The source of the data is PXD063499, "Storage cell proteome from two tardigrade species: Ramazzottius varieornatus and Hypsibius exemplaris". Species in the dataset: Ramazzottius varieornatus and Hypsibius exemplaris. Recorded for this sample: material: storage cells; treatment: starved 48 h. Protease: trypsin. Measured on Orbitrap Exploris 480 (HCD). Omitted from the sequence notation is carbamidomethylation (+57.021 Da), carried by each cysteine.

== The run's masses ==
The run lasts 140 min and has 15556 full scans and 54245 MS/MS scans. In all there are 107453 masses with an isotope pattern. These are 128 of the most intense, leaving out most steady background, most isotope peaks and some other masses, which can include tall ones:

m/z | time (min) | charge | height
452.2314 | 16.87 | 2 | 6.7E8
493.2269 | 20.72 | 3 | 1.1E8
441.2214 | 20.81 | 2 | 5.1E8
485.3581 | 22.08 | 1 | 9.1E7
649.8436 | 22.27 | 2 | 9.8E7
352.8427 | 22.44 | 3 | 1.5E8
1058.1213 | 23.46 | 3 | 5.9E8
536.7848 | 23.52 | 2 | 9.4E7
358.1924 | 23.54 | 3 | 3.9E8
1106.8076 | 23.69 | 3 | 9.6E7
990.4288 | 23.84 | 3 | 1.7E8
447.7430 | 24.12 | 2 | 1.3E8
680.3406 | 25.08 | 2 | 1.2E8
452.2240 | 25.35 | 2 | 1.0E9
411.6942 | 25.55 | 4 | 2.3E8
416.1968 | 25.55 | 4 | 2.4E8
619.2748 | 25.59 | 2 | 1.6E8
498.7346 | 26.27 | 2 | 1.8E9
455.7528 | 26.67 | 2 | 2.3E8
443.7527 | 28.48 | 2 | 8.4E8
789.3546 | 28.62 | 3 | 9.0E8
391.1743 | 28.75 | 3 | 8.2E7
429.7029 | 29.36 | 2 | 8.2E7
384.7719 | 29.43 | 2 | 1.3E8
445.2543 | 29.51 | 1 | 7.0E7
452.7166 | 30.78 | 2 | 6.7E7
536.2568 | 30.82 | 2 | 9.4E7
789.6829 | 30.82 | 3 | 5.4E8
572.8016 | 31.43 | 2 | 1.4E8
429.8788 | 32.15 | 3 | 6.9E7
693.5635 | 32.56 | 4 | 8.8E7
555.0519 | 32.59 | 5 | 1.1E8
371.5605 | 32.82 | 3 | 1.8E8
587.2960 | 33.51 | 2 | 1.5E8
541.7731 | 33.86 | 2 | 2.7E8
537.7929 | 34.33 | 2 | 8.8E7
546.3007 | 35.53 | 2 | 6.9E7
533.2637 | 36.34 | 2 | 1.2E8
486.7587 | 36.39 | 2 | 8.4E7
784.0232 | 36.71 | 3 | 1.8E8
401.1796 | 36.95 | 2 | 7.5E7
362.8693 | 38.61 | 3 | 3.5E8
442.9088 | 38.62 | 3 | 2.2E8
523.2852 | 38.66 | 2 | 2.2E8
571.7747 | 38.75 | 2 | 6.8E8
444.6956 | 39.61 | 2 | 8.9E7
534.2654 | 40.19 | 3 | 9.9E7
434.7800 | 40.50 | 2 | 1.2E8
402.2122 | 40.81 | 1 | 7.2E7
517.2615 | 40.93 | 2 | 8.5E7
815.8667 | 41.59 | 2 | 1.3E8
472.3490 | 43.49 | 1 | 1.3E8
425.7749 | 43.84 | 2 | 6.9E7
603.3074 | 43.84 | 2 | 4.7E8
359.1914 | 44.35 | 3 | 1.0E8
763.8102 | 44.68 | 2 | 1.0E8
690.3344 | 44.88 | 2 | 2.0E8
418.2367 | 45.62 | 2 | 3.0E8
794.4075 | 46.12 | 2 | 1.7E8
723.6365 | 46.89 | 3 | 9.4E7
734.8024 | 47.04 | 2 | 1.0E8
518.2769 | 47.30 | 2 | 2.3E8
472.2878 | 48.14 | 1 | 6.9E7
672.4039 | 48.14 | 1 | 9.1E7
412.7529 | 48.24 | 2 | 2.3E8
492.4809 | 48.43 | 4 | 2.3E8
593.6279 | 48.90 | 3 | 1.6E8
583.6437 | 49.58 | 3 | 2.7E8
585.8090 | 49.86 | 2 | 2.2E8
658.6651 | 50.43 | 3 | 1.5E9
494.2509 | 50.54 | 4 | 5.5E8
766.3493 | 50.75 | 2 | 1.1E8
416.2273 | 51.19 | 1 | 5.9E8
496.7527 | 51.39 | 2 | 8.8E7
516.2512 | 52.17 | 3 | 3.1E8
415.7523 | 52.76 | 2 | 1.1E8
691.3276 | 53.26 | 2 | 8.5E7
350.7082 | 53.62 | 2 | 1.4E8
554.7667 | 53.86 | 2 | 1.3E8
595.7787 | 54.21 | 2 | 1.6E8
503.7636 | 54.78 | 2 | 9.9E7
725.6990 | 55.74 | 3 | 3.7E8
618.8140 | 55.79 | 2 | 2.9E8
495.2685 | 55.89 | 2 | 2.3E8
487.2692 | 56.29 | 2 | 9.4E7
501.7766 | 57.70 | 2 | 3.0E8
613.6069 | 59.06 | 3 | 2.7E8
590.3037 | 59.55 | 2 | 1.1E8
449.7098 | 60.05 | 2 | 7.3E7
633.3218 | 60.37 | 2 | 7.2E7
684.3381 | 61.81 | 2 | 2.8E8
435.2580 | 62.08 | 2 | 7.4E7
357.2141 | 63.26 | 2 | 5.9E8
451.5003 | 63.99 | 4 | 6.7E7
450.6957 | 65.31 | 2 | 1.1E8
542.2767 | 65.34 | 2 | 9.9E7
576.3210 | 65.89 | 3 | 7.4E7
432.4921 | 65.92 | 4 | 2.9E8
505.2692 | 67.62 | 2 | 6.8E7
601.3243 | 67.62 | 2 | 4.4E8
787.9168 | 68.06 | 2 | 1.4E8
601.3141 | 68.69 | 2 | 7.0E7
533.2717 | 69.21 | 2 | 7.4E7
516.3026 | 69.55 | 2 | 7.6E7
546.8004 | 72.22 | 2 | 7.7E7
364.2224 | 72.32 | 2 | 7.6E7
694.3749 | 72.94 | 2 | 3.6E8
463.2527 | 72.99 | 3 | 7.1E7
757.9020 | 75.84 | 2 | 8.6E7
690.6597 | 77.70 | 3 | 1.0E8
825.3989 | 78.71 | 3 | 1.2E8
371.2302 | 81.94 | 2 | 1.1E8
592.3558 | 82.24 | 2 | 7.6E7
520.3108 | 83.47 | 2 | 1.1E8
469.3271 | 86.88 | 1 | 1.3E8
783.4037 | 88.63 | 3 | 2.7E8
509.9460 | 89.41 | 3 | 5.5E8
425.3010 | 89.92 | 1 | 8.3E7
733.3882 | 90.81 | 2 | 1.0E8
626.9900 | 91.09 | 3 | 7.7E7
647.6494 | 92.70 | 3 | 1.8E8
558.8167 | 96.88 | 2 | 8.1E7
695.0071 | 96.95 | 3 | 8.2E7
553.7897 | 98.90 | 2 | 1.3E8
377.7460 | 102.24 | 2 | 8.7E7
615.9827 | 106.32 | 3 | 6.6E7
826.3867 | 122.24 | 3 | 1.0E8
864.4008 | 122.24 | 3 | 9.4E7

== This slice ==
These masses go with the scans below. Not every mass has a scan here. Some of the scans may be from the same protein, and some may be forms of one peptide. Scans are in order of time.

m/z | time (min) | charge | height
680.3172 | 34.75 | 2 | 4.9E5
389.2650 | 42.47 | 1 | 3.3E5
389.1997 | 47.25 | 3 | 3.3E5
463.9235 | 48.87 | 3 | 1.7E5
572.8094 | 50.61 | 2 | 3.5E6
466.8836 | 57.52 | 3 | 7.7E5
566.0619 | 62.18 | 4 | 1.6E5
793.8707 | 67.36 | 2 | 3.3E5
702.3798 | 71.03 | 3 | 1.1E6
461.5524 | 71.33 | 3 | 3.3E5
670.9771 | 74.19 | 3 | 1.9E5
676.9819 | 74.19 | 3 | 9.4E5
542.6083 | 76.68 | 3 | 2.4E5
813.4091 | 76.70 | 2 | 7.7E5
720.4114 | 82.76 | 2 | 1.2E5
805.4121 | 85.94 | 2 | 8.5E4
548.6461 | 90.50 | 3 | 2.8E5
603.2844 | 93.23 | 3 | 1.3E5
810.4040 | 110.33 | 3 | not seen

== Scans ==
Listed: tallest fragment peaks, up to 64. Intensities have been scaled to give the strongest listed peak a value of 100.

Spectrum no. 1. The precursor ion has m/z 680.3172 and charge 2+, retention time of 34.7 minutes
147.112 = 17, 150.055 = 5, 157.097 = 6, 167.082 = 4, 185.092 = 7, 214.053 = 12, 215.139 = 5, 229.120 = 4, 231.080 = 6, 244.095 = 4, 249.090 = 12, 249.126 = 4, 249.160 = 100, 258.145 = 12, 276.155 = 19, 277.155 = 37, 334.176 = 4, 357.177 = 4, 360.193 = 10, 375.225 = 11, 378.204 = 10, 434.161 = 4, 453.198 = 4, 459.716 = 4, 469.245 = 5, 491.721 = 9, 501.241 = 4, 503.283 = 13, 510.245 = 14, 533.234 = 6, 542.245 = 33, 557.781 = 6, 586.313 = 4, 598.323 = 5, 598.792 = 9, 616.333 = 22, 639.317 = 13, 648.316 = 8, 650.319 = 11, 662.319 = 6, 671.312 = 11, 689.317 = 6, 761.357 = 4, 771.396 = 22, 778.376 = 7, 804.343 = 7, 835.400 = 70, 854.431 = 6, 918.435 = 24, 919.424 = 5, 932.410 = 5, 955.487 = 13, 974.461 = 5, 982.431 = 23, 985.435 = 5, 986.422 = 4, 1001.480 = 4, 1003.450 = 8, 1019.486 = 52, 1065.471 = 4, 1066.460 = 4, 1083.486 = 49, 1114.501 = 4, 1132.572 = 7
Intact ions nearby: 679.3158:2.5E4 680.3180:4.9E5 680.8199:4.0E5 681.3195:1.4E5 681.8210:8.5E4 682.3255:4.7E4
Identified fragments: y1 147.112, y2 276.155, y3 375.225, y5 503.283, y6 650.319, y7 778.376, y8 835.400, y9 982.431, y9(2+) 491.721, y10 1083.486, y10(2+) 542.245, y11(2+) 598.792, b2 277.155, b3 378.204, y2-H2O 258.145, y7-NH3 761.357, y8-CH4SO 771.396, y9-CH4SO 918.435, y10-CH4SO 1019.486, y10-H2O 1065.471, y10-CH4SO(2+) 510.245, y10-H2O(2+) 533.234, y11-CH4SO 1132.572, b3-H2O 360.193, b10-H2O 1066.460, a2 249.160, parent-CH4SO(2+) 648.316, parent-H2O(2+) 671.312, internal LT 215.139, internal VE 229.120, internal TM(ox)-H2O 231.080, internal TM(ox) 249.090, internal GAVE 357.177
Top candidate: YLTM(ox)GQM(ox)GAVEK (99%)
Source protein: Peptidase M13 C-terminal domain-containing protein (RvY_07001-1, A0A1D1V5R9)

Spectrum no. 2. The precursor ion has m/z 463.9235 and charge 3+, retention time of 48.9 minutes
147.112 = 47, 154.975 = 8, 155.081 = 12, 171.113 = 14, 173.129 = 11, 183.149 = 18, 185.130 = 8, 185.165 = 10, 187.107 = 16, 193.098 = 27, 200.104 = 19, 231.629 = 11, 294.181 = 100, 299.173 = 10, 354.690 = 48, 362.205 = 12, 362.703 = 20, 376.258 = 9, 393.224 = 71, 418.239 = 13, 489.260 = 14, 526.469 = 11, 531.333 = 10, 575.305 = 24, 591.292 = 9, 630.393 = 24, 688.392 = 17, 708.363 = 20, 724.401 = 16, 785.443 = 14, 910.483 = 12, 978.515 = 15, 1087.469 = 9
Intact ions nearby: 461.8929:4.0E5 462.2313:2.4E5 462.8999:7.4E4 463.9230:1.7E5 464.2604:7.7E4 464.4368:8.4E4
Identified fragments: nothing assigned
Top candidate: unknown

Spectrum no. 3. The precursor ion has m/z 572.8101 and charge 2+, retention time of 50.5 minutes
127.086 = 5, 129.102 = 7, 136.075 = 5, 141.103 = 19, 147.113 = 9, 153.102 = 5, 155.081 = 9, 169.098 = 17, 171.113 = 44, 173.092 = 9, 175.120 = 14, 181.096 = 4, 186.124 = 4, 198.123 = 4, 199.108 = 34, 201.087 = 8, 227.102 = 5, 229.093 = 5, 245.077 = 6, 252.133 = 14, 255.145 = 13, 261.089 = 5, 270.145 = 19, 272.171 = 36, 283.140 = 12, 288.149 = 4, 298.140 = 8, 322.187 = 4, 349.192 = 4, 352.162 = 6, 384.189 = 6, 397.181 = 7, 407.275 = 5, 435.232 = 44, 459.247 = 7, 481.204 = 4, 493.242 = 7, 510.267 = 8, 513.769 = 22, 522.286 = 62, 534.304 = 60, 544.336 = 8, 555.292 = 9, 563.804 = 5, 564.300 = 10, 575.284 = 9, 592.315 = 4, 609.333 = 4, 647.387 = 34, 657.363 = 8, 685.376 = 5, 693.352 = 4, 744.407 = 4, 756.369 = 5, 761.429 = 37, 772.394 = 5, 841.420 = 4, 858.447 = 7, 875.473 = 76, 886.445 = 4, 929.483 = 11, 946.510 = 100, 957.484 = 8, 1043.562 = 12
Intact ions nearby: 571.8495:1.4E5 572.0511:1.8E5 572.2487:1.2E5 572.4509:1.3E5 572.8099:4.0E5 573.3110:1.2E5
Identified fragments: y1 175.120, y2 272.171, y3 435.232, y4 534.304, y5 647.387, y6 761.429, y7 875.473, y8 946.510, y9 1043.562, y9(2+) 522.286, b2 199.108, b3 270.145, b4 384.189, y2-NH3 255.145, y6-NH3 744.407, y7-NH3 858.447, y8-NH3 929.483, y9-NH3(2+) 513.769, b2-H2O 181.096, b3-H2O 252.133, b5-NH3 481.204, b7-NH3 693.352, a2 171.113, parent-H2O(2+) 563.804, parent-NH3(2+) 564.300, internal PA-CO 141.103, internal PA 169.098, internal NN 229.093, internal PAN 283.140, internal PANN 397.181, internal PANNL 510.267, internal PANNLV 609.333, Imm-Y 136.075
Top candidate: TPANNLVYPR (99%)
Source protein: EB domain-containing protein (RvY_13477-1, A0A1D1VS16)

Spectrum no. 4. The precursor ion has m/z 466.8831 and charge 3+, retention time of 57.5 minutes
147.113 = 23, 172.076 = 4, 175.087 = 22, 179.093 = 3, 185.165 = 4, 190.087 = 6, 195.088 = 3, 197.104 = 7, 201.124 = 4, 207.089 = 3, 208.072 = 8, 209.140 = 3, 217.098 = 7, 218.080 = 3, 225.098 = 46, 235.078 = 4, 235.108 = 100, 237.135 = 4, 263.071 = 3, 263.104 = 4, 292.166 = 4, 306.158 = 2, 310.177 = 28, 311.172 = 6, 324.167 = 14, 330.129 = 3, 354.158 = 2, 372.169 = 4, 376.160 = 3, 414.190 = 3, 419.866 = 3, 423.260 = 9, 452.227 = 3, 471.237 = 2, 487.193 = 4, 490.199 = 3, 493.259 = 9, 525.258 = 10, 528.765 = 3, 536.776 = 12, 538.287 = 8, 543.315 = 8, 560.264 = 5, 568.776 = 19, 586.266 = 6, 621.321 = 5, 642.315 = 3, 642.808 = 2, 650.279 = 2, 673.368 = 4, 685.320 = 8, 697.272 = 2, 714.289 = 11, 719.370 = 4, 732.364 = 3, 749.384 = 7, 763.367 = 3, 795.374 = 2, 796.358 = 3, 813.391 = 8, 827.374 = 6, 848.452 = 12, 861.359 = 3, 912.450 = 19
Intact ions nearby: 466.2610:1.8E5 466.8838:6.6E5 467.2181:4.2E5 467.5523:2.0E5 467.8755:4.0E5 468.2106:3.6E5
Identified fragments: y1 147.113, y2 310.177, y3 423.260, y4 538.287, y5 685.320, y6 813.391, y7 912.450, y8(2+) 525.258, y9(2+) 568.776, y10(2+) 642.315, b2 263.104, b4 487.193, b5 586.266, b7 861.359, y2-H2O 292.166, y6-CH4SO 749.384, y6-H2O 795.374, y6-NH3 796.358, y7-CH4SO 848.452, y8-CH4SO(2+) 493.259, y9-CH4SO(2+) 536.776, y9-NH3(2+) 560.264, a2 235.108, internal SH-CO 197.104, internal SH-H2O 207.089, internal HV-CO 209.140, internal SH 225.098, internal M(ox)D-CO 235.078, internal HV 237.135, internal M(ox)D 263.071, internal SHV-H2O 306.158, internal SHV 324.167, internal FSH-H2O 354.158, internal FSH 372.169, internal SHVQ 452.227, internal FSHV 471.237, internal VQM(ox)D 490.199
Top candidate: DFSHVQM(ox)DIYK (99%)
Source protein: Large ribosomal subunit protein uL6 (RvY_00639-1, A0A1D1UNA8)

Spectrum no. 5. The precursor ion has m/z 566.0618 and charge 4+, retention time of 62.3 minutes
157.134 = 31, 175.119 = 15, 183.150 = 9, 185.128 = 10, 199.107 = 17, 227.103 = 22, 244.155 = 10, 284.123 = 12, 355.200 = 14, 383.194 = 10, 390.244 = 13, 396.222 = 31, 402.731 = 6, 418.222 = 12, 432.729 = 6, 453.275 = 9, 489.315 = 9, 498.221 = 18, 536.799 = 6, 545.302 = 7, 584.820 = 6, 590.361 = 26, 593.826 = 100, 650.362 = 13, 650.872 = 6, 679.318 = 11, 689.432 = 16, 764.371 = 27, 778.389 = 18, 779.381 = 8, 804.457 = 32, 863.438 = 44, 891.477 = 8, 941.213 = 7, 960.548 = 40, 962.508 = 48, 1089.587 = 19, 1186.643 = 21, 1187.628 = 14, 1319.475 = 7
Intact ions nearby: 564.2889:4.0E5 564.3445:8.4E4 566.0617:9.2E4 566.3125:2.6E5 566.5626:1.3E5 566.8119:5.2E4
Identified fragments: y1 175.119, y3 390.244, y4 489.315, y5 590.361, y6 689.432, y7 804.457, y7(2+) 402.731, y9 960.548, y10 1089.587, y10(2+) 545.302, y11 1186.643, y11(2+) 593.826, y11(3+) 396.222, y12(2+) 650.362, b2 185.128, b7 764.371, b8 863.438, b9 962.508, y11-H2O(2+) 584.820, b15-NH3(2+) 778.389, a2 157.134, internal PE-CO 199.107, internal PE 227.103, internal PEG 284.123, internal PEGV 383.194, internal PEGVD 498.221
Top candidate: AIQAHQDVVIPEGVDVTVSKR (99%)
Source protein: Large ribosomal subunit protein uL6 (RvY_00639-1, A0A1D1UNA8)

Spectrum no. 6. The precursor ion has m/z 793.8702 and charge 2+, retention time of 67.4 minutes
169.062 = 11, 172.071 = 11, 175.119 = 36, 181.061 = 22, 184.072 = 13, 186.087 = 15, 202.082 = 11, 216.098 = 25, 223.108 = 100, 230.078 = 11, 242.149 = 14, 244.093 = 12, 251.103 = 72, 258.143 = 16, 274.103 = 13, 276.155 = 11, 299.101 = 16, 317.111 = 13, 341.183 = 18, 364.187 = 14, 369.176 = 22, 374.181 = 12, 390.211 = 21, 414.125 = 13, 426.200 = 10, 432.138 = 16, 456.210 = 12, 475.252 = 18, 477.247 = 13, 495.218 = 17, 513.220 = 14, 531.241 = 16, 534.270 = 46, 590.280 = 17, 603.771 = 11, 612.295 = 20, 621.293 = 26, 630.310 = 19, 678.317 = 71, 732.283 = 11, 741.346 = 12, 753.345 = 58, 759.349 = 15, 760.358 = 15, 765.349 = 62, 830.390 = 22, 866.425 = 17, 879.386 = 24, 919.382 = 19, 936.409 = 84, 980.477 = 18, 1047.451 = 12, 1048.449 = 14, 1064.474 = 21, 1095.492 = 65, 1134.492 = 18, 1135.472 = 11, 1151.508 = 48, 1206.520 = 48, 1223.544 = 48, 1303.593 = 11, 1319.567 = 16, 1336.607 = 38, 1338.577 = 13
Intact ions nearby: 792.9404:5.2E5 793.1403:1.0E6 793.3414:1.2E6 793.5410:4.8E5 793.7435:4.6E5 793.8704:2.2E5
Identified fragments: y2 276.155, y4 475.252, y5 590.280, y6 753.345, y7 866.425, y8 980.477, y9 1095.492, y10 1223.544, b2 251.103, b3 364.187, y2-H2O 258.143, y10-NH3 1206.520, y10-NH3(2+) 603.771, y12-H2O(2+) 741.346, a2 223.108
Top candidate: SYIQDNLYDQAEK (99%)
Source protein: PCI domain-containing protein (RvY_05419-1, A0A1D1UUZ1)

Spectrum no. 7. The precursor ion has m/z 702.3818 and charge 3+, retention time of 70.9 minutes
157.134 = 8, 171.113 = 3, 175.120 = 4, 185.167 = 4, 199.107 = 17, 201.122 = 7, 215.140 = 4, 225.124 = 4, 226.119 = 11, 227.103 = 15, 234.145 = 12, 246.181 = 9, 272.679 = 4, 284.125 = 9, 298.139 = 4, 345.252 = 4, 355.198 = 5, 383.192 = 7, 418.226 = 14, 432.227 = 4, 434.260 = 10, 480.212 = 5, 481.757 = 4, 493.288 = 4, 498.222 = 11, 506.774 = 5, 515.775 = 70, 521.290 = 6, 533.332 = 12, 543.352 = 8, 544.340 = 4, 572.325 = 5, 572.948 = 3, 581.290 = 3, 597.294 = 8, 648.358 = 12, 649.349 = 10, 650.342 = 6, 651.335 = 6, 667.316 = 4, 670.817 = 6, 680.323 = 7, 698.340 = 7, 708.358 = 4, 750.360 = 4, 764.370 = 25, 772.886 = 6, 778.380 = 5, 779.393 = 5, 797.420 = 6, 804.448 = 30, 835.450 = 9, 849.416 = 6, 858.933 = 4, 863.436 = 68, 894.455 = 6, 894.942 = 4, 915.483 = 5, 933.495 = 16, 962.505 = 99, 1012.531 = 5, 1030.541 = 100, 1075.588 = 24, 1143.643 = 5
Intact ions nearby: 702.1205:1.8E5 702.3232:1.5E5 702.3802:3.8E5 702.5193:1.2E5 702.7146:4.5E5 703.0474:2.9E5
Relative to scan 5, the neutral mass is about 156.09 Da lighter. Shared peaks include scan 5's b7, b8 and b9. Shifted by that mass: scan 5's y3 to 234.145 (y2 here), y5 to 434.260 (y4 here), y6 to 533.332 (y5 here), y7 to 648.358 (y6 here), y9 to 804.448 (y8 here).
Identified fragments: y2 234.145, y4 434.260, y5 533.332, y6 648.358, y8 804.448, y9 933.495, y10 1030.541, y10(2+) 515.775, y11 1143.643, y11(2+) 572.325, b5 521.290, b6 649.349, b7 764.370, b8 863.436, b8(2+) 432.227, b9 962.505, b9(2+) 481.757, b10 1075.588, b12(2+) 651.335, y9-H2O 915.483, y10-H2O 1012.531, y10-H2O(2+) 506.774, b15-NH3(2+) 778.380, a2 157.134, a5 493.288, internal PE-CO 199.107, internal VT 201.122, internal PE 227.103, internal PEG 284.125, internal PEGV 383.192, internal PEGVD 498.222
Top candidate: AIQAHQDVVIPEGVDVTVSK (99%)
Source protein: Large ribosomal subunit protein uL6 (RvY_00639-1, A0A1D1UNA8)

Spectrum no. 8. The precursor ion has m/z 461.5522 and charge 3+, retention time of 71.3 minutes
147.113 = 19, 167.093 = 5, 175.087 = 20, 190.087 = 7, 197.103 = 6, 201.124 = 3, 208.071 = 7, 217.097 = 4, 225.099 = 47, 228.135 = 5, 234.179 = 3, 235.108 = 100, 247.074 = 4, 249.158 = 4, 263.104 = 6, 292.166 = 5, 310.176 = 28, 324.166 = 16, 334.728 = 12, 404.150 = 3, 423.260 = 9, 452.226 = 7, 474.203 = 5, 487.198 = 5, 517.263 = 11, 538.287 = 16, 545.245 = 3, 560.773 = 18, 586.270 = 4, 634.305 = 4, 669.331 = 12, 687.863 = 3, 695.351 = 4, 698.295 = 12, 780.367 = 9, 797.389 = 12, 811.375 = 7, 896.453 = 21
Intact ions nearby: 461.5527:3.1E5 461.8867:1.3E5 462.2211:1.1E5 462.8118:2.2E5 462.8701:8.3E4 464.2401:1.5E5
Relative to scan 4, this peptide measures about 15.99 Da lighter. The peaks in common include scan 4's b2, b4, b5, y1, y2, y3 and y4. Moved by the same mass, divided by the ion's charge: scan 4's y5 to 669.331, y6 to 797.389, y7 to 896.453, y8(2+) to 517.263, y9(2+) to 560.773.
Identified fragments: y1 147.113, y2 310.176, y3 423.260, y4 538.287, y5 669.331, y6 797.389, y7 896.453, y8(2+) 517.263, y9(2+) 560.773, y10(2+) 634.305, b2 263.104, b4 487.198, b5 586.270, y2-H2O 292.166, y6-NH3 780.367, a2 235.108, internal SH-CO 197.103, internal SH 225.099, internal VQ 228.135, internal MD 247.074, internal SHV 324.166, internal SHVQ 452.226, internal VQMD 474.203
Top candidate: DFSHVQMDIYK (99%)
Source protein: Large ribosomal subunit protein uL6 (RvY_00639-1, A0A1D1UNA8)

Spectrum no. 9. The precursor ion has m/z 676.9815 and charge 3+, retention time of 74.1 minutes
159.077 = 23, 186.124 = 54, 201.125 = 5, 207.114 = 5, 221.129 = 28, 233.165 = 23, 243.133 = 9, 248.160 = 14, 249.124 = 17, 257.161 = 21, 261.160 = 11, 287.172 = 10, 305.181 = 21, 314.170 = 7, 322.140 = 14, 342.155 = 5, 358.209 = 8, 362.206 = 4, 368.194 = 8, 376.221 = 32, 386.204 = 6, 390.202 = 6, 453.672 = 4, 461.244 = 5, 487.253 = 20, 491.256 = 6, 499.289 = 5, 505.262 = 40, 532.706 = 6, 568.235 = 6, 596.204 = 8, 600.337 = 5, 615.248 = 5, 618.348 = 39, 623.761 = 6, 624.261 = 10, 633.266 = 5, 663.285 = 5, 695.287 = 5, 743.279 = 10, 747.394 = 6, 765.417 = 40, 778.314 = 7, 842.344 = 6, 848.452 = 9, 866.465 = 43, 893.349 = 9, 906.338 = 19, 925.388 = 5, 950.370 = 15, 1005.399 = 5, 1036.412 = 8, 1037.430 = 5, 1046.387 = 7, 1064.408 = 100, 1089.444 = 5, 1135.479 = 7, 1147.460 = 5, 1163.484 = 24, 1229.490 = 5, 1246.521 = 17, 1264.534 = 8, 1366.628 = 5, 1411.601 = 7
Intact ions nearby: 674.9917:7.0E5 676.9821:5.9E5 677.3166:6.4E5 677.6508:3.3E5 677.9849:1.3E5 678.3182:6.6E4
Identified fragments: y2 248.160, y3 305.181, y4 376.221, y5 505.262, y6 618.348, y7 765.417, y8 866.465, y13 1366.628, b2 159.077, b3 322.140, b6 663.285, b7 778.314, b8 893.349, b9 950.370, b10 1064.408, b10(2+) 532.706, b11 1163.484, b12 1264.534, b13 1411.601, y3-H2O 287.172, y4-H2O 358.209, y5-H2O 487.253, y6-H2O 600.337, y7-H2O 747.394, y8-H2O 848.452, b10-H2O 1046.387, b12-H2O 1246.521, b12-H2O(2+) 623.761, b12-NH3(2+) 624.261, a10 1036.412, a11 1135.479, internal GK 186.124, internal VT 201.125, internal TF-CO 221.129, internal FI-CO 233.165, internal IE 243.133, internal TF 249.124, internal AGK 257.161, internal FI 261.160, internal IEA 314.170, internal FGH 342.155, internal TFI 362.206, internal EAGK 386.204, internal FIE 390.202
Top candidate: SAYFGHDDGNVTFIEAGKT (99%)
Source protein: ribose-5-phosphate isomerase (RvY_09527-1, A0A1D1VE74)

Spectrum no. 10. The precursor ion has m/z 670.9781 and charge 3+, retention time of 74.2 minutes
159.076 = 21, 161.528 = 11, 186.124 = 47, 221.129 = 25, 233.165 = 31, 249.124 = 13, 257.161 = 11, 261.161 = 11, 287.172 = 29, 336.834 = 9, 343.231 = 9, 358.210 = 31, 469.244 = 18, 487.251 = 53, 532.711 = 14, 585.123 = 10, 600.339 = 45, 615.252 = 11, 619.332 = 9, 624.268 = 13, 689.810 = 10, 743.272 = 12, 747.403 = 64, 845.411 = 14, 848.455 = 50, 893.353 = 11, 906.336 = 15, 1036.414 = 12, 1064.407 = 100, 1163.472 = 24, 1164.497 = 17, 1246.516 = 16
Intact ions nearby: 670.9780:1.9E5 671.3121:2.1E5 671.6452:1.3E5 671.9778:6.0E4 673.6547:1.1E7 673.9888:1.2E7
Against scan 9, this peptide measures about 18.01 Da lighter. Recurring here: that scan's b2, b8, b10, b10(2+) and b11. Moved by the same mass: that scan's y3 to 287.172, y4 to 358.210, y5 to 487.251, y6 to 600.339, y7 to 747.403.
Identified fragments: y3 287.172, y4 358.210, y5 487.251, y6 600.339, y7 747.403, y8 848.455, y16(2+) 845.411, b2 159.076, b8 893.353, b10 1064.407, b10(2+) 532.711, b11 1163.472, y5-H2O 469.244, b12-H2O 1246.516, a10 1036.414, internal GK 186.124, internal TF-CO 221.129, internal FI-CO 233.165, internal TF 249.124, internal AGK 257.161, internal FI 261.161
Top candidate: SAYFGHDDGNVTFIEAGKT(-h2o) (85%); alternatively another sequence or form (15%)
Source protein: ribose-5-phosphate isomerase (RvY_09527-1, A0A1D1VE74)

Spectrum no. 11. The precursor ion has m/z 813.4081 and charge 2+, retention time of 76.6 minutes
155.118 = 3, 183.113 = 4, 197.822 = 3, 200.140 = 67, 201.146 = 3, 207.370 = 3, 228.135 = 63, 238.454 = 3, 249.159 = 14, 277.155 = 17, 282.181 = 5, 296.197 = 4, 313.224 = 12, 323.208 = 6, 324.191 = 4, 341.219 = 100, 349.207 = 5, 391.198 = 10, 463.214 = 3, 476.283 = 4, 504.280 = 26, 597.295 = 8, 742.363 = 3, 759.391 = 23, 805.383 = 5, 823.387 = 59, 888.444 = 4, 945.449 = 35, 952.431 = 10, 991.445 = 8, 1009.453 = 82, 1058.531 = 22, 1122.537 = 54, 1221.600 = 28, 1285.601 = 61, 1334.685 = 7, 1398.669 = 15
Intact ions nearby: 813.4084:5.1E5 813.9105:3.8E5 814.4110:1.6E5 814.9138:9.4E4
Identified fragments: y3 349.207, y5 597.295, y7 823.387, y8 952.431, y9 1009.453, y10 1122.537, y11 1285.601, b2 228.135, b3 341.219, b4 504.280, y7-CH4SO 759.391, y7-H2O 805.383, y9-CH4SO 945.449, y9-H2O 991.445, y10-CH4SO 1058.531, y11-CH4SO 1221.600, y12-CH4SO 1334.685, b3-H2O 323.208, b3-NH3 324.191, a2 200.140, a3 313.224, internal LY-CO 249.159, internal LY 277.155, a2+i 201.146
Top candidate: NLLYIGEPETM(ox)TTK (99%)
Source protein: Peptidase M13 C-terminal domain-containing protein (RvY_07001-1, A0A1D1V5R9)

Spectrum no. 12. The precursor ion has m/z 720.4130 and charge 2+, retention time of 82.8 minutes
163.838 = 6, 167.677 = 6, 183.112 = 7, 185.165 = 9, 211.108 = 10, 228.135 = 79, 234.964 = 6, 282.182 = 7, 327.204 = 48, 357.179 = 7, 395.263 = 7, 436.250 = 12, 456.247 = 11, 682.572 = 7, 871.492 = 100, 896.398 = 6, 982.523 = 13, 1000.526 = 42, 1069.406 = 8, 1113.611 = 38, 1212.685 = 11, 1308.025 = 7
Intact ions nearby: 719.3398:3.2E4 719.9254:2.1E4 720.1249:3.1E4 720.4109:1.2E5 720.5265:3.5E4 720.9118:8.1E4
Identified fragments: y9 871.492, y9(2+) 436.250, y10 1000.526, y11 1113.611, y12 1212.685, b2 228.135, b3 327.204, y10-H2O 982.523, b2-NH3 211.108, internal NVIE 456.247
Top candidate: LNVIEPGIEIAGSK (90%)
Source protein: RRM domain-containing protein (RvY_00924, A0A1D1UI43)

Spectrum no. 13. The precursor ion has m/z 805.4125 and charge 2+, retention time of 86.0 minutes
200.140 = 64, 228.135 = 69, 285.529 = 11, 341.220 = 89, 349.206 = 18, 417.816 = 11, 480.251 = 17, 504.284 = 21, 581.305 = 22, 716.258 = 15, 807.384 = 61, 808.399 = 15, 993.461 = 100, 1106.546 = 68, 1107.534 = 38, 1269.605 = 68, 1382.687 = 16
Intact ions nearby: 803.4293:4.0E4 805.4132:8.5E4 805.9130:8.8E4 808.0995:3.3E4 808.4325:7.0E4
Compared with scan 11, the neutral mass is about 15.99 Da lighter. The peaks in common include that scan's b2, b3, b4 and y3. Moved by the same mass: scan 11's y5 to 581.305, y9 to 993.461, y10 to 1106.546, y11 to 1269.605.
Identified fragments: y3 349.206, y4 480.251, y5 581.305, y9 993.461, y10 1106.546, y11 1269.605, y12 1382.687, b2 228.135, b3 341.220, b4 504.284, a2 200.140
Top candidate: NLLYIGEPETMTTK (99%)
Source protein: Peptidase M13 C-terminal domain-containing protein (RvY_07001-1, A0A1D1V5R9)

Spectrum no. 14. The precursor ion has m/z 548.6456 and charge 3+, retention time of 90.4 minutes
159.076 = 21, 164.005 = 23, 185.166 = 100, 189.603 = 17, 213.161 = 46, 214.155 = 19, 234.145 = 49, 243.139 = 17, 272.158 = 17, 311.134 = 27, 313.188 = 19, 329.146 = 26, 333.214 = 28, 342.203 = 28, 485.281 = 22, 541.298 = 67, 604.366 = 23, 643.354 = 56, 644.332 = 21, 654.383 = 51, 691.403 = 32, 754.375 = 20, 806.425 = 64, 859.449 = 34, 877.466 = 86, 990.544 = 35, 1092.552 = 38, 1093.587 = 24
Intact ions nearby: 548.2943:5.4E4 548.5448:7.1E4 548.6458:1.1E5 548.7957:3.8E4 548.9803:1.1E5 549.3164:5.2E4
Identified fragments: y2 234.145, y3 333.214, y6 604.366, y7 691.403, y8 806.425, y9 877.466, y10 990.544, b2 213.161, b3 342.203, b5 541.298, b6 654.383, y9-H2O 859.449, y13-NH3(2+) 643.354, a2 185.166, internal GT 159.076, internal EAQ-H2O 311.134, internal AQL 313.188, internal EAQ 329.146
Top candidate: VIEAQLLADSGTLVSK (99%)
Source protein: PCI domain-containing protein (RvY_05419-1, A0A1D1UUZ1)

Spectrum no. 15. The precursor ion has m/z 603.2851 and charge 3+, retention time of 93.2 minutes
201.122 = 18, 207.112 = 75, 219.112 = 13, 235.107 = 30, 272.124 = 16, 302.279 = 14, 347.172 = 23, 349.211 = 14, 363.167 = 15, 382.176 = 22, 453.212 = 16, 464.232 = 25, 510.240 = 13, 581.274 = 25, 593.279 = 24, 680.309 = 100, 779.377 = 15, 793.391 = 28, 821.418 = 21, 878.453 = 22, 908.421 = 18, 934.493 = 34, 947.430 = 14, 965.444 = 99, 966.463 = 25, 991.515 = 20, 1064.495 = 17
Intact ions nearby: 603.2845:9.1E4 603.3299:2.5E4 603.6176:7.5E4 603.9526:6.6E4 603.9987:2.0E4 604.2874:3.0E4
Identified fragments: y3 349.211, y4 464.232, y5 593.279, y6 680.309, y7 793.391, y8 908.421, y9 965.444, y10 1064.495, b2 235.107, b3 382.176, b4 453.212, b5 581.274, y9-H2O 947.430, a2 207.112, internal LS 201.122, internal FA 219.112, internal VGD 272.124, internal FAQ 347.172, internal AQY 363.167
Top candidate: AYFAQYVGDLSEDTTK (99%)
Source protein: PCI domain-containing protein (RvY_05419-1, A0A1D1UUZ1)

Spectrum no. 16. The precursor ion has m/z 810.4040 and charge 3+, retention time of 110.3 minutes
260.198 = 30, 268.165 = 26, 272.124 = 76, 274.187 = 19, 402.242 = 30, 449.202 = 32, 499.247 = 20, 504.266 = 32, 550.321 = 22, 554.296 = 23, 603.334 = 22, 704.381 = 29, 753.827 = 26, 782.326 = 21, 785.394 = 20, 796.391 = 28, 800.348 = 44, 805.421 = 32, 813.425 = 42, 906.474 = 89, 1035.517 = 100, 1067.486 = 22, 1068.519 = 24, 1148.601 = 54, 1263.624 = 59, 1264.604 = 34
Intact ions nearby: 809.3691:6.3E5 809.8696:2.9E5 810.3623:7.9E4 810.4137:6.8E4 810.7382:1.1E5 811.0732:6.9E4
Identified fragments: y2 260.198, y4 504.266, y5 603.334, y6 704.381, y7 805.421, y8 906.474, y9 1035.517, y10 1148.601, y11 1263.624, b3 272.124, b9 800.348, b12 1067.486, b9-H2O 782.326, internal APV 268.165
Top candidate: DGVVDGADAPVAVDIETTTVEDIK (99%)
Source protein: PCI domain-containing protein (RvY_05419-1, A0A1D1UUZ1)

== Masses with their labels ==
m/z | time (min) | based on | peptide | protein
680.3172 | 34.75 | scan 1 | YLTM(ox)GQM(ox)GAVEK | Peptidase M13 C-terminal domain-containing protein (A0A1D1V5R9)
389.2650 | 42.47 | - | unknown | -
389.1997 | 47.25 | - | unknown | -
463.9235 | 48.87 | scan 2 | unknown | -
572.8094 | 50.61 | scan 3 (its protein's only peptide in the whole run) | TPANNLVYPR | EB domain-containing protein (A0A1D1VS16) (rests on one peptide)
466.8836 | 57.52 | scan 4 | DFSHVQM(ox)DIYK | Large ribosomal subunit protein uL6 (A0A1D1UNA8)
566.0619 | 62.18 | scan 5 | AIQAHQDVVIPEGVDVTVSKR | Large ribosomal subunit protein uL6 (A0A1D1UNA8)
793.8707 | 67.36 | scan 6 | SYIQDNLYDQAEK | PCI domain-containing protein (A0A1D1UUZ1)
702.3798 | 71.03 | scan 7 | AIQAHQDVVIPEGVDVTVSK | Large ribosomal subunit protein uL6 (A0A1D1UNA8)
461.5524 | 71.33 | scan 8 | DFSHVQMDIYK | Large ribosomal subunit protein uL6 (A0A1D1UNA8)
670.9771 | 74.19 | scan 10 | SAYFGHDDGNVTFIEAGKT(-h2o) | ribose-5-phosphate isomerase (A0A1D1VE74)
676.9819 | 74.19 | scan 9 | SAYFGHDDGNVTFIEAGKT | ribose-5-phosphate isomerase (A0A1D1VE74)
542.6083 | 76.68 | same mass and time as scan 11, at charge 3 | NLLYIGEPETM(ox)TTK | Peptidase M13 C-terminal domain-containing protein (A0A1D1V5R9)
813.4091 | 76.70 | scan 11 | NLLYIGEPETM(ox)TTK | Peptidase M13 C-terminal domain-containing protein (A0A1D1V5R9)
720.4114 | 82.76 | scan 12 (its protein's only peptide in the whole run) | LNVIEPGIEIAGSK | RRM domain-containing protein (A0A1D1UI43) (rests on one peptide)
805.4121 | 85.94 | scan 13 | NLLYIGEPETMTTK | Peptidase M13 C-terminal domain-containing protein (A0A1D1V5R9)
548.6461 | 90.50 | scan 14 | VIEAQLLADSGTLVSK | PCI domain-containing protein (A0A1D1UUZ1)
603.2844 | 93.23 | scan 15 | AYFAQYVGDLSEDTTK | PCI domain-containing protein (A0A1D1UUZ1)
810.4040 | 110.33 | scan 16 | DGVVDGADAPVAVDIETTTVEDIK | PCI domain-containing protein (A0A1D1UUZ1)

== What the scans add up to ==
- Scans 1, 11 and 13: 2 peptides of Peptidase M13 C-terminal domain-containing protein (RvY_07001-1, A0A1D1V5R9). These scans cover residues 241-254 and 306-317 of its 786 residues.
- Scans 4, 5, 7 and 8: 3 peptides of Large ribosomal subunit protein uL6 (RvY_00639-1, A0A1D1UNA8). These scans cover residues 3-23 and 37-47 of its 189 residues.
- Scans 6, 14, 15 and 16: 4 peptides of PCI domain-containing protein (RvY_05419-1, A0A1D1UUZ1). These scans cover residues 17-40, 92-107, 225-237 and 414-429 of its 501 residues.